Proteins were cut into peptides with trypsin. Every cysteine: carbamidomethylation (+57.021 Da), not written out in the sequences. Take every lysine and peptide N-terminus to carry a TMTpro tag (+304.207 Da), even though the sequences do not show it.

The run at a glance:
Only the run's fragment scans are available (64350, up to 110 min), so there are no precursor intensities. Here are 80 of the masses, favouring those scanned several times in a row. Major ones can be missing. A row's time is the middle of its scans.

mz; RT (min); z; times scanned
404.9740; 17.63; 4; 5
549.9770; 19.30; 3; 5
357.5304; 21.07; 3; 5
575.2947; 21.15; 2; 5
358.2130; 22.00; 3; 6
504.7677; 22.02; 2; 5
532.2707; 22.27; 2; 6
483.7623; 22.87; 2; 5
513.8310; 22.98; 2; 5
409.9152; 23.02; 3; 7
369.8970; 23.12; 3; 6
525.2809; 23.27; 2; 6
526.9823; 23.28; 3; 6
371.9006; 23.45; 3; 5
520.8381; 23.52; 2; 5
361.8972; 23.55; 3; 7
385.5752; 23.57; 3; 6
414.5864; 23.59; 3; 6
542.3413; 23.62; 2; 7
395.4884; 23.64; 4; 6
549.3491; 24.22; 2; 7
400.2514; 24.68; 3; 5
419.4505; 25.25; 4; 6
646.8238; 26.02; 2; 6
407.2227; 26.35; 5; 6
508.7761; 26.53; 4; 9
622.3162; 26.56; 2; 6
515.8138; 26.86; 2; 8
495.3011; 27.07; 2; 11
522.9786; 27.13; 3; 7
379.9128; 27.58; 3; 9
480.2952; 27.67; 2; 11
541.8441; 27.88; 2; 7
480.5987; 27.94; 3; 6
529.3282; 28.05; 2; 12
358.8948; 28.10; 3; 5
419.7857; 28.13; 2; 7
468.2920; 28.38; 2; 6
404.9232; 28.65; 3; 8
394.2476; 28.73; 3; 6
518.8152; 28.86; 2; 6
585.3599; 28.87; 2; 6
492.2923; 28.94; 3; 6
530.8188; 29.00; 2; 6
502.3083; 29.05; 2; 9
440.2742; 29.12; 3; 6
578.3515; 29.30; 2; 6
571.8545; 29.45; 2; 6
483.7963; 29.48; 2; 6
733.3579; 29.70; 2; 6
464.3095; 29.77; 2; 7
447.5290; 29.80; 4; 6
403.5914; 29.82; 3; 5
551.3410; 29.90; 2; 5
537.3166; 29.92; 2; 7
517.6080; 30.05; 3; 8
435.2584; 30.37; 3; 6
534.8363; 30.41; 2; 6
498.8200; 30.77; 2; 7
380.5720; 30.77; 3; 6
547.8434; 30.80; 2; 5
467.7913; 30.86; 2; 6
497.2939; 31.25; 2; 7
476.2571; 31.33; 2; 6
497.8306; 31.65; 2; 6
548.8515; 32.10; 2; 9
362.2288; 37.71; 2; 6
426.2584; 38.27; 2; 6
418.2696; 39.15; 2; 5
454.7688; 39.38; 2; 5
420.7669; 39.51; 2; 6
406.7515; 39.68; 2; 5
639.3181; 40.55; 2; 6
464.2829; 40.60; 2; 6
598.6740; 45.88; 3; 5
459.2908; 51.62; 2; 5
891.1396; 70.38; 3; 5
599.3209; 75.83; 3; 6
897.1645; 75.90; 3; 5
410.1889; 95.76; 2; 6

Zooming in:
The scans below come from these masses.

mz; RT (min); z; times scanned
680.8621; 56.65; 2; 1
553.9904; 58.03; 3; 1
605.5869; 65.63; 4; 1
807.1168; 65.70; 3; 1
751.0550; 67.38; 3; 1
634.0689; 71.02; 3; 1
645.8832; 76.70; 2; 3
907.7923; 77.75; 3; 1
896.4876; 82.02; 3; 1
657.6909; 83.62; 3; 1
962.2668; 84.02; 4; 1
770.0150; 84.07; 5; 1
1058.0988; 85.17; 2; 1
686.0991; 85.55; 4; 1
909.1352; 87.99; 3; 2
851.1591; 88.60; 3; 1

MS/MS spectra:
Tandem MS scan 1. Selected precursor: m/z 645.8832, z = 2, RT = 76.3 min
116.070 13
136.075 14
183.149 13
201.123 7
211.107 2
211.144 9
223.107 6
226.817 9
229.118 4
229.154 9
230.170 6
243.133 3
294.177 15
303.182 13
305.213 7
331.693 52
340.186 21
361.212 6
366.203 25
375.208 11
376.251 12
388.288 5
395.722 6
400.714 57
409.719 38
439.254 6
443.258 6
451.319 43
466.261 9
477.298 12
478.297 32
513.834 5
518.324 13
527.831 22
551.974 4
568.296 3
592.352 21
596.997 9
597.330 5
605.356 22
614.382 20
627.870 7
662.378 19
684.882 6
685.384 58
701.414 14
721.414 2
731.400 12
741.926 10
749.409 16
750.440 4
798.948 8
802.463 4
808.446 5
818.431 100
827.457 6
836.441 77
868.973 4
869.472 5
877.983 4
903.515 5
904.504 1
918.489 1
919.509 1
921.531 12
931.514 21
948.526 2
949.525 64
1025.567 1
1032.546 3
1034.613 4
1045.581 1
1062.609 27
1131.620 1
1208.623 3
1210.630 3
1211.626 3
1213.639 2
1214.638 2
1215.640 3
Labelled peaks: 116.070 y1 | 229.154 y2 | 376.251 b1 | 477.298 b2 | 605.356 b3 | 662.378 b4 | 749.409 b5 | 836.441 b6 | 949.525 b7 | 1062.609 b8 | 211.144 y2-H2O | 731.400 b5-H2O | 818.431 b6-H2O | 931.514 b7-H2O | 1045.581 b8-NH3 | 721.414 a5 | 808.446 a6 | 921.531 a7 | 1034.613 a8 | 305.213 whole tag
Candidate: ATQGSSLLIP
Certainty: 0.99
Likely co-fragmented peptide: MSKVEADLNGTPIEVETTSYK/5 at m/z 645.76, with 451.319 y1 | 614.382 y2 | 701.414 y3 | 802.463 y4 | 1032.546 y6 | 1131.620 y7

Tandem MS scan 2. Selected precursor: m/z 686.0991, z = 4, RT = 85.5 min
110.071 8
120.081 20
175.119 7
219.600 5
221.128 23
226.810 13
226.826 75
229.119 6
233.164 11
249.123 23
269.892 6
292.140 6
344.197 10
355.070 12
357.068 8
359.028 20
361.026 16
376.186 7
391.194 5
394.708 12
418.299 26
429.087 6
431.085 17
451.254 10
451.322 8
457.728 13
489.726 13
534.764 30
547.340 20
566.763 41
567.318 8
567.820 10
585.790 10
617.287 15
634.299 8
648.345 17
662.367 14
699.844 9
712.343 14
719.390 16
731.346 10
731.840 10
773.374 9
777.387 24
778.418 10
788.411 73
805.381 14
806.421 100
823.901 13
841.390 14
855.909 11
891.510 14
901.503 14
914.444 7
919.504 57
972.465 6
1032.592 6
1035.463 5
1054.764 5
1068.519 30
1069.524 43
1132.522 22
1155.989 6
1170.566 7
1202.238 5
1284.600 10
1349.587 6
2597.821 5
Labelled peaks: 175.119 y1 | 712.343 y6 | 841.390 y7 | 489.726 y8++ | 1035.463 y9 | 1132.522 y10 | 566.763 y10++ | 617.287 y11++ | 731.346 y13++ | 418.299 b1 | 547.340 b2 | 662.367 b3 | 719.390 b4 | 806.421 b5 | 919.504 b6 | 1032.592 b7 | 648.345 y6-CH4SO | 777.387 y7-CH4SO | 914.444 y8-CH4SO | 457.728 y8-CH4SO++ | 1068.519 y10-CH4SO | 534.764 y10-CH4SO++ | 1284.600 y12-CH4SO | 788.411 b5-H2O | 891.510 a6 | 221.128 int. TF-CO | 229.119 int. LD | 249.123 int. TF | 292.140 int. PGH | 376.186 int. FLD | 391.194 int. AFTA | 110.071 H immonium | 120.081 F immonium
Candidate: IEDGSLITFLDTPGHEAFTAM[Oxidation]R
Certainty: 0.65
Other possibilities: LEDGSLITFLDTPGHEAFTAM[Oxidation]R (prob. 0.35)

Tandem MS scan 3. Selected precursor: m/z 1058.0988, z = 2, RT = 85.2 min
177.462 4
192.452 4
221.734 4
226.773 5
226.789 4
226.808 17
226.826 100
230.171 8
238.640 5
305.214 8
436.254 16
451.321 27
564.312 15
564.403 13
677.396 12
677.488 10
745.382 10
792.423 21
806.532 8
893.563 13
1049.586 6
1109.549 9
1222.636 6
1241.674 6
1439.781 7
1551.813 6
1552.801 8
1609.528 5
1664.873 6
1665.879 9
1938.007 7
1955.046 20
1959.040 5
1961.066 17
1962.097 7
Labelled peaks: 451.321 y1 | 564.403 y2 | 677.488 y3 | 806.532 y4 | 893.563 y5 | 436.254 b1 | 564.312 b2 | 677.396 b3 | 792.423 b4 | 1109.549 b7 | 1222.636 b8 | 1664.873 b12 | 1049.586 precursor-NH3++ | 305.214 whole tag | 1665.879 b12 M+1
Candidate: MQLN[Deamidated]STEISELIK
Certainty: 0.99

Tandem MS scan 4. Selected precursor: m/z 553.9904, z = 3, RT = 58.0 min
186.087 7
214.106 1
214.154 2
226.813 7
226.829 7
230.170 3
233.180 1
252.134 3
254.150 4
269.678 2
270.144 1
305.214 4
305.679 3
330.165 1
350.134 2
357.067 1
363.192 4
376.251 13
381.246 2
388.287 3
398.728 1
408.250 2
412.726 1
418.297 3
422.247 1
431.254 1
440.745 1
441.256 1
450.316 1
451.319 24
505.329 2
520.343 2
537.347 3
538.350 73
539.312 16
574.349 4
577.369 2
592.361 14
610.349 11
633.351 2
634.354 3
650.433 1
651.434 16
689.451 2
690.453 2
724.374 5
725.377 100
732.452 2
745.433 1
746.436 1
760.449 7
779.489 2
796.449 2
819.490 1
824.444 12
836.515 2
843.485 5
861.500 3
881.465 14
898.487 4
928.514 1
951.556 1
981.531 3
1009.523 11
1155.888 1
Labelled peaks: 451.319 y1 | 538.350 y2 | 269.678 y2++ | 651.434 y3 | 779.489 y4 | 836.515 y5 | 376.251 b1 | 539.312 b2 | 610.349 b3 | 725.377 b4 | 824.444 b5 | 881.465 b6 | 1009.523 b7 | 520.343 y2-H2O | 381.246 y4-H2O++ | 819.490 y5-NH3 | 796.449 a5 | 981.531 a7 | 186.087 int. GQ | 350.134 int. YAD | 305.214 whole tag
Candidate: AYADVGQISK
Certainty: 0.99

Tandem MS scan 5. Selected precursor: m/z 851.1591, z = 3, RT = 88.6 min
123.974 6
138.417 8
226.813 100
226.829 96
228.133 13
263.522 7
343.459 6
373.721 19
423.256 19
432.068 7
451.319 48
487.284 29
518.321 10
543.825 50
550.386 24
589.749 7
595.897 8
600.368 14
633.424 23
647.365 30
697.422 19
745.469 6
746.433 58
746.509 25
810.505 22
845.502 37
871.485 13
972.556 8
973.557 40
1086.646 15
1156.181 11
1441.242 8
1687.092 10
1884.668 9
Labelled peaks: 451.319 y1 | 550.386 y2 | 697.422 y3 | 810.505 y4 | 518.321 b2 | 647.365 b3 | 746.433 b4 | 845.502 b5 | 973.557 b6 | 1086.646 b7 | 633.424 y3-CH4SO | 746.509 y4-CH4SO
Candidate: NVEVVQIIAEENVLM[Oxidation]VK
Certainty: 0.99

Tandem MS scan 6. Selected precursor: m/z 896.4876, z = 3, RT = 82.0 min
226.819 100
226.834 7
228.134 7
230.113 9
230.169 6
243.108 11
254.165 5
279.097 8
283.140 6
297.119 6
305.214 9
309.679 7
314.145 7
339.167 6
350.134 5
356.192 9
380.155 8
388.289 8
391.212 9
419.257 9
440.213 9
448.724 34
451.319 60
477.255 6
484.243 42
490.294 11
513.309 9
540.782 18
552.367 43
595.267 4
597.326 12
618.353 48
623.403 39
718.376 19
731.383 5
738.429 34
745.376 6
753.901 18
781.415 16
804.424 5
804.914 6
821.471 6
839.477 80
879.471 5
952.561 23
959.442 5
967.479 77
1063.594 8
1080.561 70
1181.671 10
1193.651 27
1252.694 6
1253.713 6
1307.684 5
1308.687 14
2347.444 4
Labelled peaks: 451.319 y1 | 552.367 y2 | 623.403 y3 | 738.429 y4 | 839.477 y5 | 952.561 y6 | 1181.671 y8 | 1252.694 y9 | 419.257 b1 | 490.294 b2 | 618.353 b3 | 781.415 b4 | 967.479 b6 | 1080.561 b7 | 1193.651 b8 | 1307.684 b9 | 821.471 y5-H2O | 1063.594 y7-NH3 | 228.134 int. LN | 230.113 int. TQ | 243.108 int. NQ | 279.097 int. YD | 314.145 int. NQA | 350.134 int. YDA | 356.192 int. LNQ | 305.214 whole tag
Candidate: NAQYDALLNQATQITDATK
Certainty: 0.99

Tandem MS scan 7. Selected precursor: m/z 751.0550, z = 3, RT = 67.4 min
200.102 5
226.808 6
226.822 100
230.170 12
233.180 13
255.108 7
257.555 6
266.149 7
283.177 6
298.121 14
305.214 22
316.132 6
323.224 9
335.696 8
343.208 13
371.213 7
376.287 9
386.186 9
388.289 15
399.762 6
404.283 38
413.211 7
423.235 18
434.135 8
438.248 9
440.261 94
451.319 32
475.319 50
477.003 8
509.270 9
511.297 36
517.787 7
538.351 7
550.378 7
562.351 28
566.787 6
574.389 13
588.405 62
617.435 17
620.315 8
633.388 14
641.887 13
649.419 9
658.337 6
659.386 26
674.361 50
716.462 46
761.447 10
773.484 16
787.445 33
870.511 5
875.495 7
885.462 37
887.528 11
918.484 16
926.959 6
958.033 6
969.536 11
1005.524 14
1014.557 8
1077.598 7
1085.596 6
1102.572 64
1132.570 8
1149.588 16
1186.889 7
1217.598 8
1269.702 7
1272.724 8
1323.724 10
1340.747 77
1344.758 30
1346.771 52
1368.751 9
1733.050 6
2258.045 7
Labelled peaks: 343.208 y3 | 440.261 y4 | 511.297 y5 | 674.361 y6 | 787.445 y7 | 918.484 y8 | 1005.524 y9 | 1102.572 y10 | 1217.598 y11 | 404.283 b1 | 475.319 b2 | 588.405 b3 | 716.462 b4 | 773.484 b5 | 887.528 b6 | 1149.588 b8 | 423.235 y4-NH3 | 1085.596 b8-CH4SO | 1132.570 b8-NH3 | 376.287 a1 | 266.149 int. APP | 298.121 int. PSM-H2O | 316.132 int. PSM | 413.211 int. LQGN | 434.135 int. GNM[Oxidation]D | 305.214 whole tag
Candidate: VALQGNM[Oxidation]DPSMLYAPPAR
Certainty: 0.99

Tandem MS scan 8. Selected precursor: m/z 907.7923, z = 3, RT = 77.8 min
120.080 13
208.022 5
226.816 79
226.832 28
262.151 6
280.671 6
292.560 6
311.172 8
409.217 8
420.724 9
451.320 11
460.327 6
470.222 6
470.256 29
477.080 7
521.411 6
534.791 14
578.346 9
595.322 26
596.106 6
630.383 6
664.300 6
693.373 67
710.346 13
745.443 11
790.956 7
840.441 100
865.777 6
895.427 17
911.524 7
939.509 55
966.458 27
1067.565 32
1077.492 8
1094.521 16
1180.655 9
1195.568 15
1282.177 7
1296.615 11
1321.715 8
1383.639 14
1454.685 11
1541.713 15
Labelled peaks: 262.151 y2 | 409.217 y3 | 595.322 y5 | 710.346 y6 | 895.427 y8 | 966.458 y9 | 1094.521 y10 | 1195.568 y11 | 1296.615 y12 | 1383.639 y13 | 1454.685 y14 | 1541.713 y15 | 578.346 b3 | 693.373 b4 | 840.441 b5 | 939.509 b6 | 1067.565 b7 | 1180.655 b8 | 1077.492 y10-NH3 | 120.080 F immonium
Candidate: TATDFVQISASTTQANADSVFSR
Certainty: 0.99

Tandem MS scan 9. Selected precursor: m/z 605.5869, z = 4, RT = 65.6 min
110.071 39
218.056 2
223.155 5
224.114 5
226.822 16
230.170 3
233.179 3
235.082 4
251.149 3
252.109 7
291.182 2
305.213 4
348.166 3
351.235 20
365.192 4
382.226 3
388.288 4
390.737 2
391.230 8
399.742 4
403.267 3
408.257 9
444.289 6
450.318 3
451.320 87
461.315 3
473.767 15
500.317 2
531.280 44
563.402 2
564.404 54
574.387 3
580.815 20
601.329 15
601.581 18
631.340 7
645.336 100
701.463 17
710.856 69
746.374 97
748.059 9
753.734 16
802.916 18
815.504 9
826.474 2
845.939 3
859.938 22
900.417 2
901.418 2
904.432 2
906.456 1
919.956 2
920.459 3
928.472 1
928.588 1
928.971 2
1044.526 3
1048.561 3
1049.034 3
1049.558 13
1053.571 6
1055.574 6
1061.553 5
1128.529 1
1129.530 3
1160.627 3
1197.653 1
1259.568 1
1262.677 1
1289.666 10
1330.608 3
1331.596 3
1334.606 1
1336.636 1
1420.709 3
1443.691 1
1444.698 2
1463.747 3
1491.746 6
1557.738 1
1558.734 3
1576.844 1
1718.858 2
Labelled peaks: 451.320 y1 | 564.404 y2 | 701.463 y3 | 351.235 y3++ | 815.504 y4 | 408.257 y4++ | 928.588 y5 | 500.317 y6++ | 461.315 b1 | 473.767 b6++ | 1061.553 b7 | 531.280 b7++ | 1160.627 b8 | 580.815 b8++ | 1289.666 b9 | 645.336 b9++ | 1420.709 b10 | 710.856 b10++ | 1491.746 b11 | 746.374 b11++ | 802.916 b12++ | 1718.858 b13 | 859.938 b13++ | 928.472 b14++ | 399.742 y4-NH3++ | 1044.526 b7-NH3 | 919.956 b14-NH3++ | 1463.747 a11 | 601.329 precursor-NH3++++ | 223.155 int. HI-CO | 224.114 int. NH-CO | 251.149 int. HI | 252.109 int. NH | 365.192 int. INH | 110.071 H immonium | 305.213 whole tag | 601.581 precursor-NH3++++ M+1 | 920.459 b14-NH3++ M+1 | 928.971 b14++ M+1
Candidate: RPVSSDDVEMAINHIK
Certainty: 0.50
Other possibilities: RPVSSDDVEMALNHIK (prob. 0.50)

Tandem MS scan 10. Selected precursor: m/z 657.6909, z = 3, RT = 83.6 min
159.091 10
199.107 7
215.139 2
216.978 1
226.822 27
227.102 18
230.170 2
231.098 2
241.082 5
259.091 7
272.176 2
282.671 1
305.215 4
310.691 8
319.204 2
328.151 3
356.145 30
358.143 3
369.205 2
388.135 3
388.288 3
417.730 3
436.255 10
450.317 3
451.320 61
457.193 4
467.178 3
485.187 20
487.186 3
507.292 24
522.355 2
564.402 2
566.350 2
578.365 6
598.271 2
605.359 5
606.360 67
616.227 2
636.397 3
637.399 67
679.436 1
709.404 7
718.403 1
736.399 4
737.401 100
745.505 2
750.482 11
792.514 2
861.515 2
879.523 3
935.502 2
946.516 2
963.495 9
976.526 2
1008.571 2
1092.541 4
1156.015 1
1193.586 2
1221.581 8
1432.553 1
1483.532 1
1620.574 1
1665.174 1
Labelled peaks: 451.320 y1 | 637.399 y2 | 319.204 y2++ | 750.482 y3 | 879.523 y4 | 1008.571 y5 | 436.255 b1 | 507.292 b2 | 606.360 b3 | 737.401 b4 | 963.495 b6 | 1092.541 b7 | 1221.581 b8 | 310.691 y2-NH3++ | 861.515 y4-H2O | 578.365 a3 | 709.404 a4 | 935.502 a6 | 1193.586 a8 | 199.107 int. PE-CO | 227.102 int. PE | 231.098 int. EE-CO | 241.082 int. EE-H2O | 259.091 int. EE | 356.145 int. PEE | 358.143 int. MPE | 388.135 int. EEE | 485.187 int. PEEE | 487.186 int. MPEE | 598.271 int. PEEEL | 159.091 W immonium | 305.215 whole tag
Candidate: MAVMPEEELWK
Certainty: 0.99

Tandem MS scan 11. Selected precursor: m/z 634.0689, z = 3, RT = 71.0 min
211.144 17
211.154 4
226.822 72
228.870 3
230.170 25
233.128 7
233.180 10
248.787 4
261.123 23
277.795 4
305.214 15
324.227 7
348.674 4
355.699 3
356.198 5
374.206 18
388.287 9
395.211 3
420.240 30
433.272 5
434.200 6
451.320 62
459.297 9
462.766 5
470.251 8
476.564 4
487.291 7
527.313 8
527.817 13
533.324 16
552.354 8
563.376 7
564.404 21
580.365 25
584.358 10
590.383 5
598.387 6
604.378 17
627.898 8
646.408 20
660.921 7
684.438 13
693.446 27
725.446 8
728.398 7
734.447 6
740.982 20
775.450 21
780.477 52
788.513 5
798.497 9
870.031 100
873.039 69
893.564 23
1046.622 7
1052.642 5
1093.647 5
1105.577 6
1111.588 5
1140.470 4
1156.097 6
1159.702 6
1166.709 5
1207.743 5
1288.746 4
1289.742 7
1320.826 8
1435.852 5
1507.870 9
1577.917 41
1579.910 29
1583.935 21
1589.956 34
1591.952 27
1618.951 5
Labelled peaks: 451.320 y1 | 580.365 y2 | 693.446 y3 | 563.376 y4++ | 627.898 y5++ | 684.438 y6++ | 740.982 y7++ | 420.240 b1 | 533.324 b2 | 646.408 b3 | 775.450 b4 | 1207.743 b5 | 604.378 b5++ | 1320.826 b6 | 660.921 b6++ | 725.446 b7++ | 788.513 int. LIEK | 305.214 whole tag
Candidate: DLIEKIEK
Certainty: 0.99

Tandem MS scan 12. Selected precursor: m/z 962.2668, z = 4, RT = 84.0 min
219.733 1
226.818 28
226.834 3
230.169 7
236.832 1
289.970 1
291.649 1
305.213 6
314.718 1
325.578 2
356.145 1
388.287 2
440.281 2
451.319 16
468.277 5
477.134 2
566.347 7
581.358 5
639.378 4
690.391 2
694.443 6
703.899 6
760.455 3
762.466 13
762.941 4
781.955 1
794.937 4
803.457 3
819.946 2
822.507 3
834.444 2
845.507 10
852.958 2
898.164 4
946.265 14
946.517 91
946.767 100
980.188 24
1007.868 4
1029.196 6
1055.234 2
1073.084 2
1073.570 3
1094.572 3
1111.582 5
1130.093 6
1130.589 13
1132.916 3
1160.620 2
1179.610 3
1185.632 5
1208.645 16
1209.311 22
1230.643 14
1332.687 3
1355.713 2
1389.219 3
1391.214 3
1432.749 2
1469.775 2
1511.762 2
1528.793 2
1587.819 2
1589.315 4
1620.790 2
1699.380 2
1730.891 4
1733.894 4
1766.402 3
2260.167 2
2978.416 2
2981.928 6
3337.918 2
Labelled peaks: 451.319 y1 | 566.347 y2 | 762.466 y4 | 468.277 b1 | 581.358 b2 | 694.443 b3 | 822.507 b4 | 639.378 b8++ | 703.899 b9++ | 1130.093 b17++ | 845.507 y5-CH4SO | 440.281 a1 | 946.265 precursor-CH4SO++++ | 305.213 whole tag | 1130.589 b17++ M+1
Candidate: YLIQELGREPTPEEIADKMDM[Oxidation]PVDK
Certainty: 0.50
Other possibilities: YLIQELGREPTPEEIADKM[Oxidation]DMPVDK (prob. 0.40)

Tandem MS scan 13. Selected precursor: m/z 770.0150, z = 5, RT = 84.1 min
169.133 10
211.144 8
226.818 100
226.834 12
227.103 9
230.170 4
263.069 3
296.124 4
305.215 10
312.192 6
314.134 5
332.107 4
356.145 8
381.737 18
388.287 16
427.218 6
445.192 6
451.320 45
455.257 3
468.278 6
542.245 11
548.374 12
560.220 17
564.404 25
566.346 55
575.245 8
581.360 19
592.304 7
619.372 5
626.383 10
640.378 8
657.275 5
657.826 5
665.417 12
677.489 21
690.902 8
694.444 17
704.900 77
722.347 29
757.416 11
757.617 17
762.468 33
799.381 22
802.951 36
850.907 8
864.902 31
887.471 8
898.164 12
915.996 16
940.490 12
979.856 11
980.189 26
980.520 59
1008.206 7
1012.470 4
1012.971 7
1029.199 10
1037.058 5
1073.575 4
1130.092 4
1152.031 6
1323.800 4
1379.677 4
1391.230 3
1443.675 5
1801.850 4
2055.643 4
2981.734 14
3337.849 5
Labelled peaks: 451.320 y1 | 566.346 y2 | 665.417 y3 | 762.468 y4 | 381.737 y4++ | 455.257 y5++ | 887.471 y10++ | 468.278 b1 | 581.360 b2 | 694.444 b3 | 802.951 b11++ | 915.996 b13++ | 980.520 b14++ | 1037.058 b15++ | 1130.092 b17++ | 979.856 b20+++ | 356.145 int. PEE | 619.372 int. ADK | 305.215 whole tag | 980.189 b20+++ M+1
Candidate: YLIQELGREPTPEEIADKMDM[Oxidation]PVDK
Certainty: 0.80
Other possibilities: YLIQELGREPTPEEIADKM[Oxidation]DMPVDK (prob. 0.15)

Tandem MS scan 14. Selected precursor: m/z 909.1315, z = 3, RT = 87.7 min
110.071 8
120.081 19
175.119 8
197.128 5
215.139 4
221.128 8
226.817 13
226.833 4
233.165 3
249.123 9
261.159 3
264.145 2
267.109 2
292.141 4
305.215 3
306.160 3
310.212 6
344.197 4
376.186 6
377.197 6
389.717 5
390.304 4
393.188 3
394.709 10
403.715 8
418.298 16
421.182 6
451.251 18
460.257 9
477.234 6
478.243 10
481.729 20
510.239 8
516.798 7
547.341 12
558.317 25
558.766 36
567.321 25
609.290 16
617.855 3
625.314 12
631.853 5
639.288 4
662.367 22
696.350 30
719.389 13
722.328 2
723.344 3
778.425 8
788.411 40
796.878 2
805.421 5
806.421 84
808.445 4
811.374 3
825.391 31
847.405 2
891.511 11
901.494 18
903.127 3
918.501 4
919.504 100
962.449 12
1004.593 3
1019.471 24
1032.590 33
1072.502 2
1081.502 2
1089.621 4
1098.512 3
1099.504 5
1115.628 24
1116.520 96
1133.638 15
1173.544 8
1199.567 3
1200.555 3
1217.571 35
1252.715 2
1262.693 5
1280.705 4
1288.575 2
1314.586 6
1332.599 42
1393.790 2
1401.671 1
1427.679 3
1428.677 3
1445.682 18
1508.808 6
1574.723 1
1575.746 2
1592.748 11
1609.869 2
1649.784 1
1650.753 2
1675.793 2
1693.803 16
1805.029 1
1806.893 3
Labelled peaks: 175.119 y1 | 306.160 y2 | 377.197 y3 | 478.243 y4 | 625.314 y5 | 696.350 y6 | 825.391 y7 | 962.449 y8 | 481.729 y8++ | 1019.471 y9 | 510.239 y9++ | 1116.520 y10 | 558.766 y10++ | 1217.571 y11 | 609.290 y11++ | 1332.599 y12 | 1445.682 y13 | 723.344 y13++ | 1592.748 y14 | 796.878 y14++ | 1693.803 y15 | 847.405 y15++ | 1806.893 y16 | 418.298 b1 | 547.341 b2 | 662.367 b3 | 719.389 b4 | 806.421 b5 | 919.504 b6 | 1032.590 b7 | 1133.638 b8 | 1280.705 b9 | 1393.790 b10 | 1508.808 b11 | 1609.869 b12 | 1098.512 y10-H2O | 1099.504 y10-NH3 | 1199.567 y11-H2O | 1200.555 y11-NH3 | 1314.586 y12-H2O | 1427.679 y13-H2O | 1675.793 y15-H2O | 788.411 b5-H2O | 901.494 b6-H2O | 1115.628 b8-H2O | 1262.693 b9-H2O | 390.304 a1 | 778.425 a5 | 891.511 a6 | 1004.593 a7 | 1252.715 a9 | 903.127 precursor-H2O+++ | 197.128 int. IT-H2O | 215.139 int. IT | 221.128 int. TF-CO | 233.165 int. FL-CO | 249.123 int. TF | 261.159 int. FL | 267.109 int. HE | 292.141 int. PGH | 376.186 int. FLD | 393.188 int. TPGH | 421.182 int. PGHE | 477.234 int. TFLD | 639.288 int. PGHEAF | 110.071 H immonium | 120.081 F immonium | 305.215 whole tag | 1428.677 y13-H2O M+1
Candidate: IEDGSLITFLDTPGHEAFTAMR
Certainty: 0.65
Other possibilities: LEDGSLITFLDTPGHEAFTAMR (prob. 0.35)

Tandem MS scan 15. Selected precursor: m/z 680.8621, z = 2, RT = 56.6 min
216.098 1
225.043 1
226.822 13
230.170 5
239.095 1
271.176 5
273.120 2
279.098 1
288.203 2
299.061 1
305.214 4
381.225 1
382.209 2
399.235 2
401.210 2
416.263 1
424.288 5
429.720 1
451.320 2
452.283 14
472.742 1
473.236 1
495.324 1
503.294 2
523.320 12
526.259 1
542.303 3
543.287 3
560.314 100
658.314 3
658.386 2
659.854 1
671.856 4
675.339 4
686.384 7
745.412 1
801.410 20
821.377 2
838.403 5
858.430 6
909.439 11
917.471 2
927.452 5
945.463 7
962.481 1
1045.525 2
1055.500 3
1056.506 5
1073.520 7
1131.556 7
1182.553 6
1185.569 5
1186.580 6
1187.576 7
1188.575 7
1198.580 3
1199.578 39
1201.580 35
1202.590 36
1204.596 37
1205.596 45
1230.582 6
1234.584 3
Labelled peaks: 288.203 y2 | 416.263 y3 | 503.294 y4 | 560.314 y5 | 675.339 y6 | 838.403 y7 | 909.439 y8 | 452.283 b1 | 523.320 b2 | 686.384 b3 | 801.410 b4 | 858.430 b5 | 945.463 b6 | 1073.520 b7 | 271.176 y2-NH3 | 399.235 y3-NH3 | 542.303 y5-H2O | 543.287 y5-NH3 | 658.314 y6-NH3 | 821.377 y7-NH3 | 927.452 b6-H2O | 424.288 a1 | 495.324 a2 | 658.386 a3 | 917.471 a6 | 1045.525 a7 | 671.856 precursor-H2O++ | 216.098 int. SQ | 273.120 int. GSQ | 279.098 int. YD | 305.214 whole tag
Candidate: FAYDGSQLR
Certainty: 0.99

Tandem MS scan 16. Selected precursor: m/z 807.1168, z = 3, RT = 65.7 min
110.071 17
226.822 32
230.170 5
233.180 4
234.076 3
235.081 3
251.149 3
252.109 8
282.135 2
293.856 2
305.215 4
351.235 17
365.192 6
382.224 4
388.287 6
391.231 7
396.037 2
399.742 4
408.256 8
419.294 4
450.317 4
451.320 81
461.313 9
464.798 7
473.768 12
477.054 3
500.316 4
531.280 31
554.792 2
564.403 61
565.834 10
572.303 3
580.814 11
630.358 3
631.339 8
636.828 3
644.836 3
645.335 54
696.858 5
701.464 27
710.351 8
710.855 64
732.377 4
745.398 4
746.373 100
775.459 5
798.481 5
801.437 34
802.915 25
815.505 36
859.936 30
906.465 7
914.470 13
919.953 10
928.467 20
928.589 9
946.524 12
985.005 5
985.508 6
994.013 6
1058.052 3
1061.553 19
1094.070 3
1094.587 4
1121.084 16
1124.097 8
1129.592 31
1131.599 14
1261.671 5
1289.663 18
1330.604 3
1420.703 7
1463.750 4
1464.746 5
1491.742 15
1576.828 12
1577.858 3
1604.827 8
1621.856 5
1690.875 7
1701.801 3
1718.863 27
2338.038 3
Labelled peaks: 451.320 y1 | 564.403 y2 | 701.464 y3 | 351.235 y3++ | 815.505 y4 | 408.256 y4++ | 928.589 y5 | 464.798 y5++ | 500.316 y6++ | 565.834 y7++ | 630.358 y8++ | 461.313 b1 | 946.524 b6 | 473.768 b6++ | 1061.553 b7 | 531.280 b7++ | 580.814 b8++ | 1289.663 b9 | 645.335 b9++ | 1420.703 b10 | 710.855 b10++ | 1491.742 b11 | 746.373 b11++ | 1604.827 b12 | 802.915 b12++ | 1718.863 b13 | 859.936 b13++ | 928.467 b14++ | 985.005 b15++ | 798.481 y4-NH3 | 399.742 y4-NH3++ | 572.303 b8-NH3++ | 636.828 b9-NH3++ | 919.953 b14-NH3++ | 1261.671 a9 | 1463.750 a11 | 1576.828 a12 | 1690.875 a13 | 801.437 precursor-NH3+++ | 251.149 int. HI | 252.109 int. NH | 365.192 int. INH | 110.071 H immonium | 305.215 whole tag | 985.508 b15++ M+1 | 1464.746 a11 M+1
Candidate: RPVSSDDVEMAINHIK
Certainty: 0.50
Other possibilities: RPVSSDDVEMALNHIK (prob. 0.50)

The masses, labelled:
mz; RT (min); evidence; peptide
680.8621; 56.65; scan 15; FAYDGSQLR
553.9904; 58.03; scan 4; AYADVGQISK
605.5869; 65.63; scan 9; RPVSSDDVEMAINHIK (I or L uncertain)
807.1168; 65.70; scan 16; RPVSSDDVEMAINHIK (I or L uncertain)
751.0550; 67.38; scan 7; VALQGNM[Oxidation]DPSMLYAPPAR
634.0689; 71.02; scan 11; DLIEKIEK
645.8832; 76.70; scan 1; ATQGSSLLIP
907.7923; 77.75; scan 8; TATDFVQISASTTQANADSVFSR
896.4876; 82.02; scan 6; NAQYDALLNQATQITDATK
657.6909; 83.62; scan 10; MAVMPEEELWK
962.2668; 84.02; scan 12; YLIQELGREPTPEEIADKMDM[Oxidation]PVDK (site uncertain)
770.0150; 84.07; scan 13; YLIQELGREPTPEEIADKMDM[Oxidation]PVDK (site uncertain)
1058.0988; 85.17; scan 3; MQLN[Deamidated]STEISELIK
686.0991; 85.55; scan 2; IEDGSLITFLDTPGHEAFTAM[Oxidation]R (I or L uncertain)
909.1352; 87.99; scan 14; IEDGSLITFLDTPGHEAFTAMR (I or L uncertain)
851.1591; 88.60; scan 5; NVEVVQIIAEENVLM[Oxidation]VK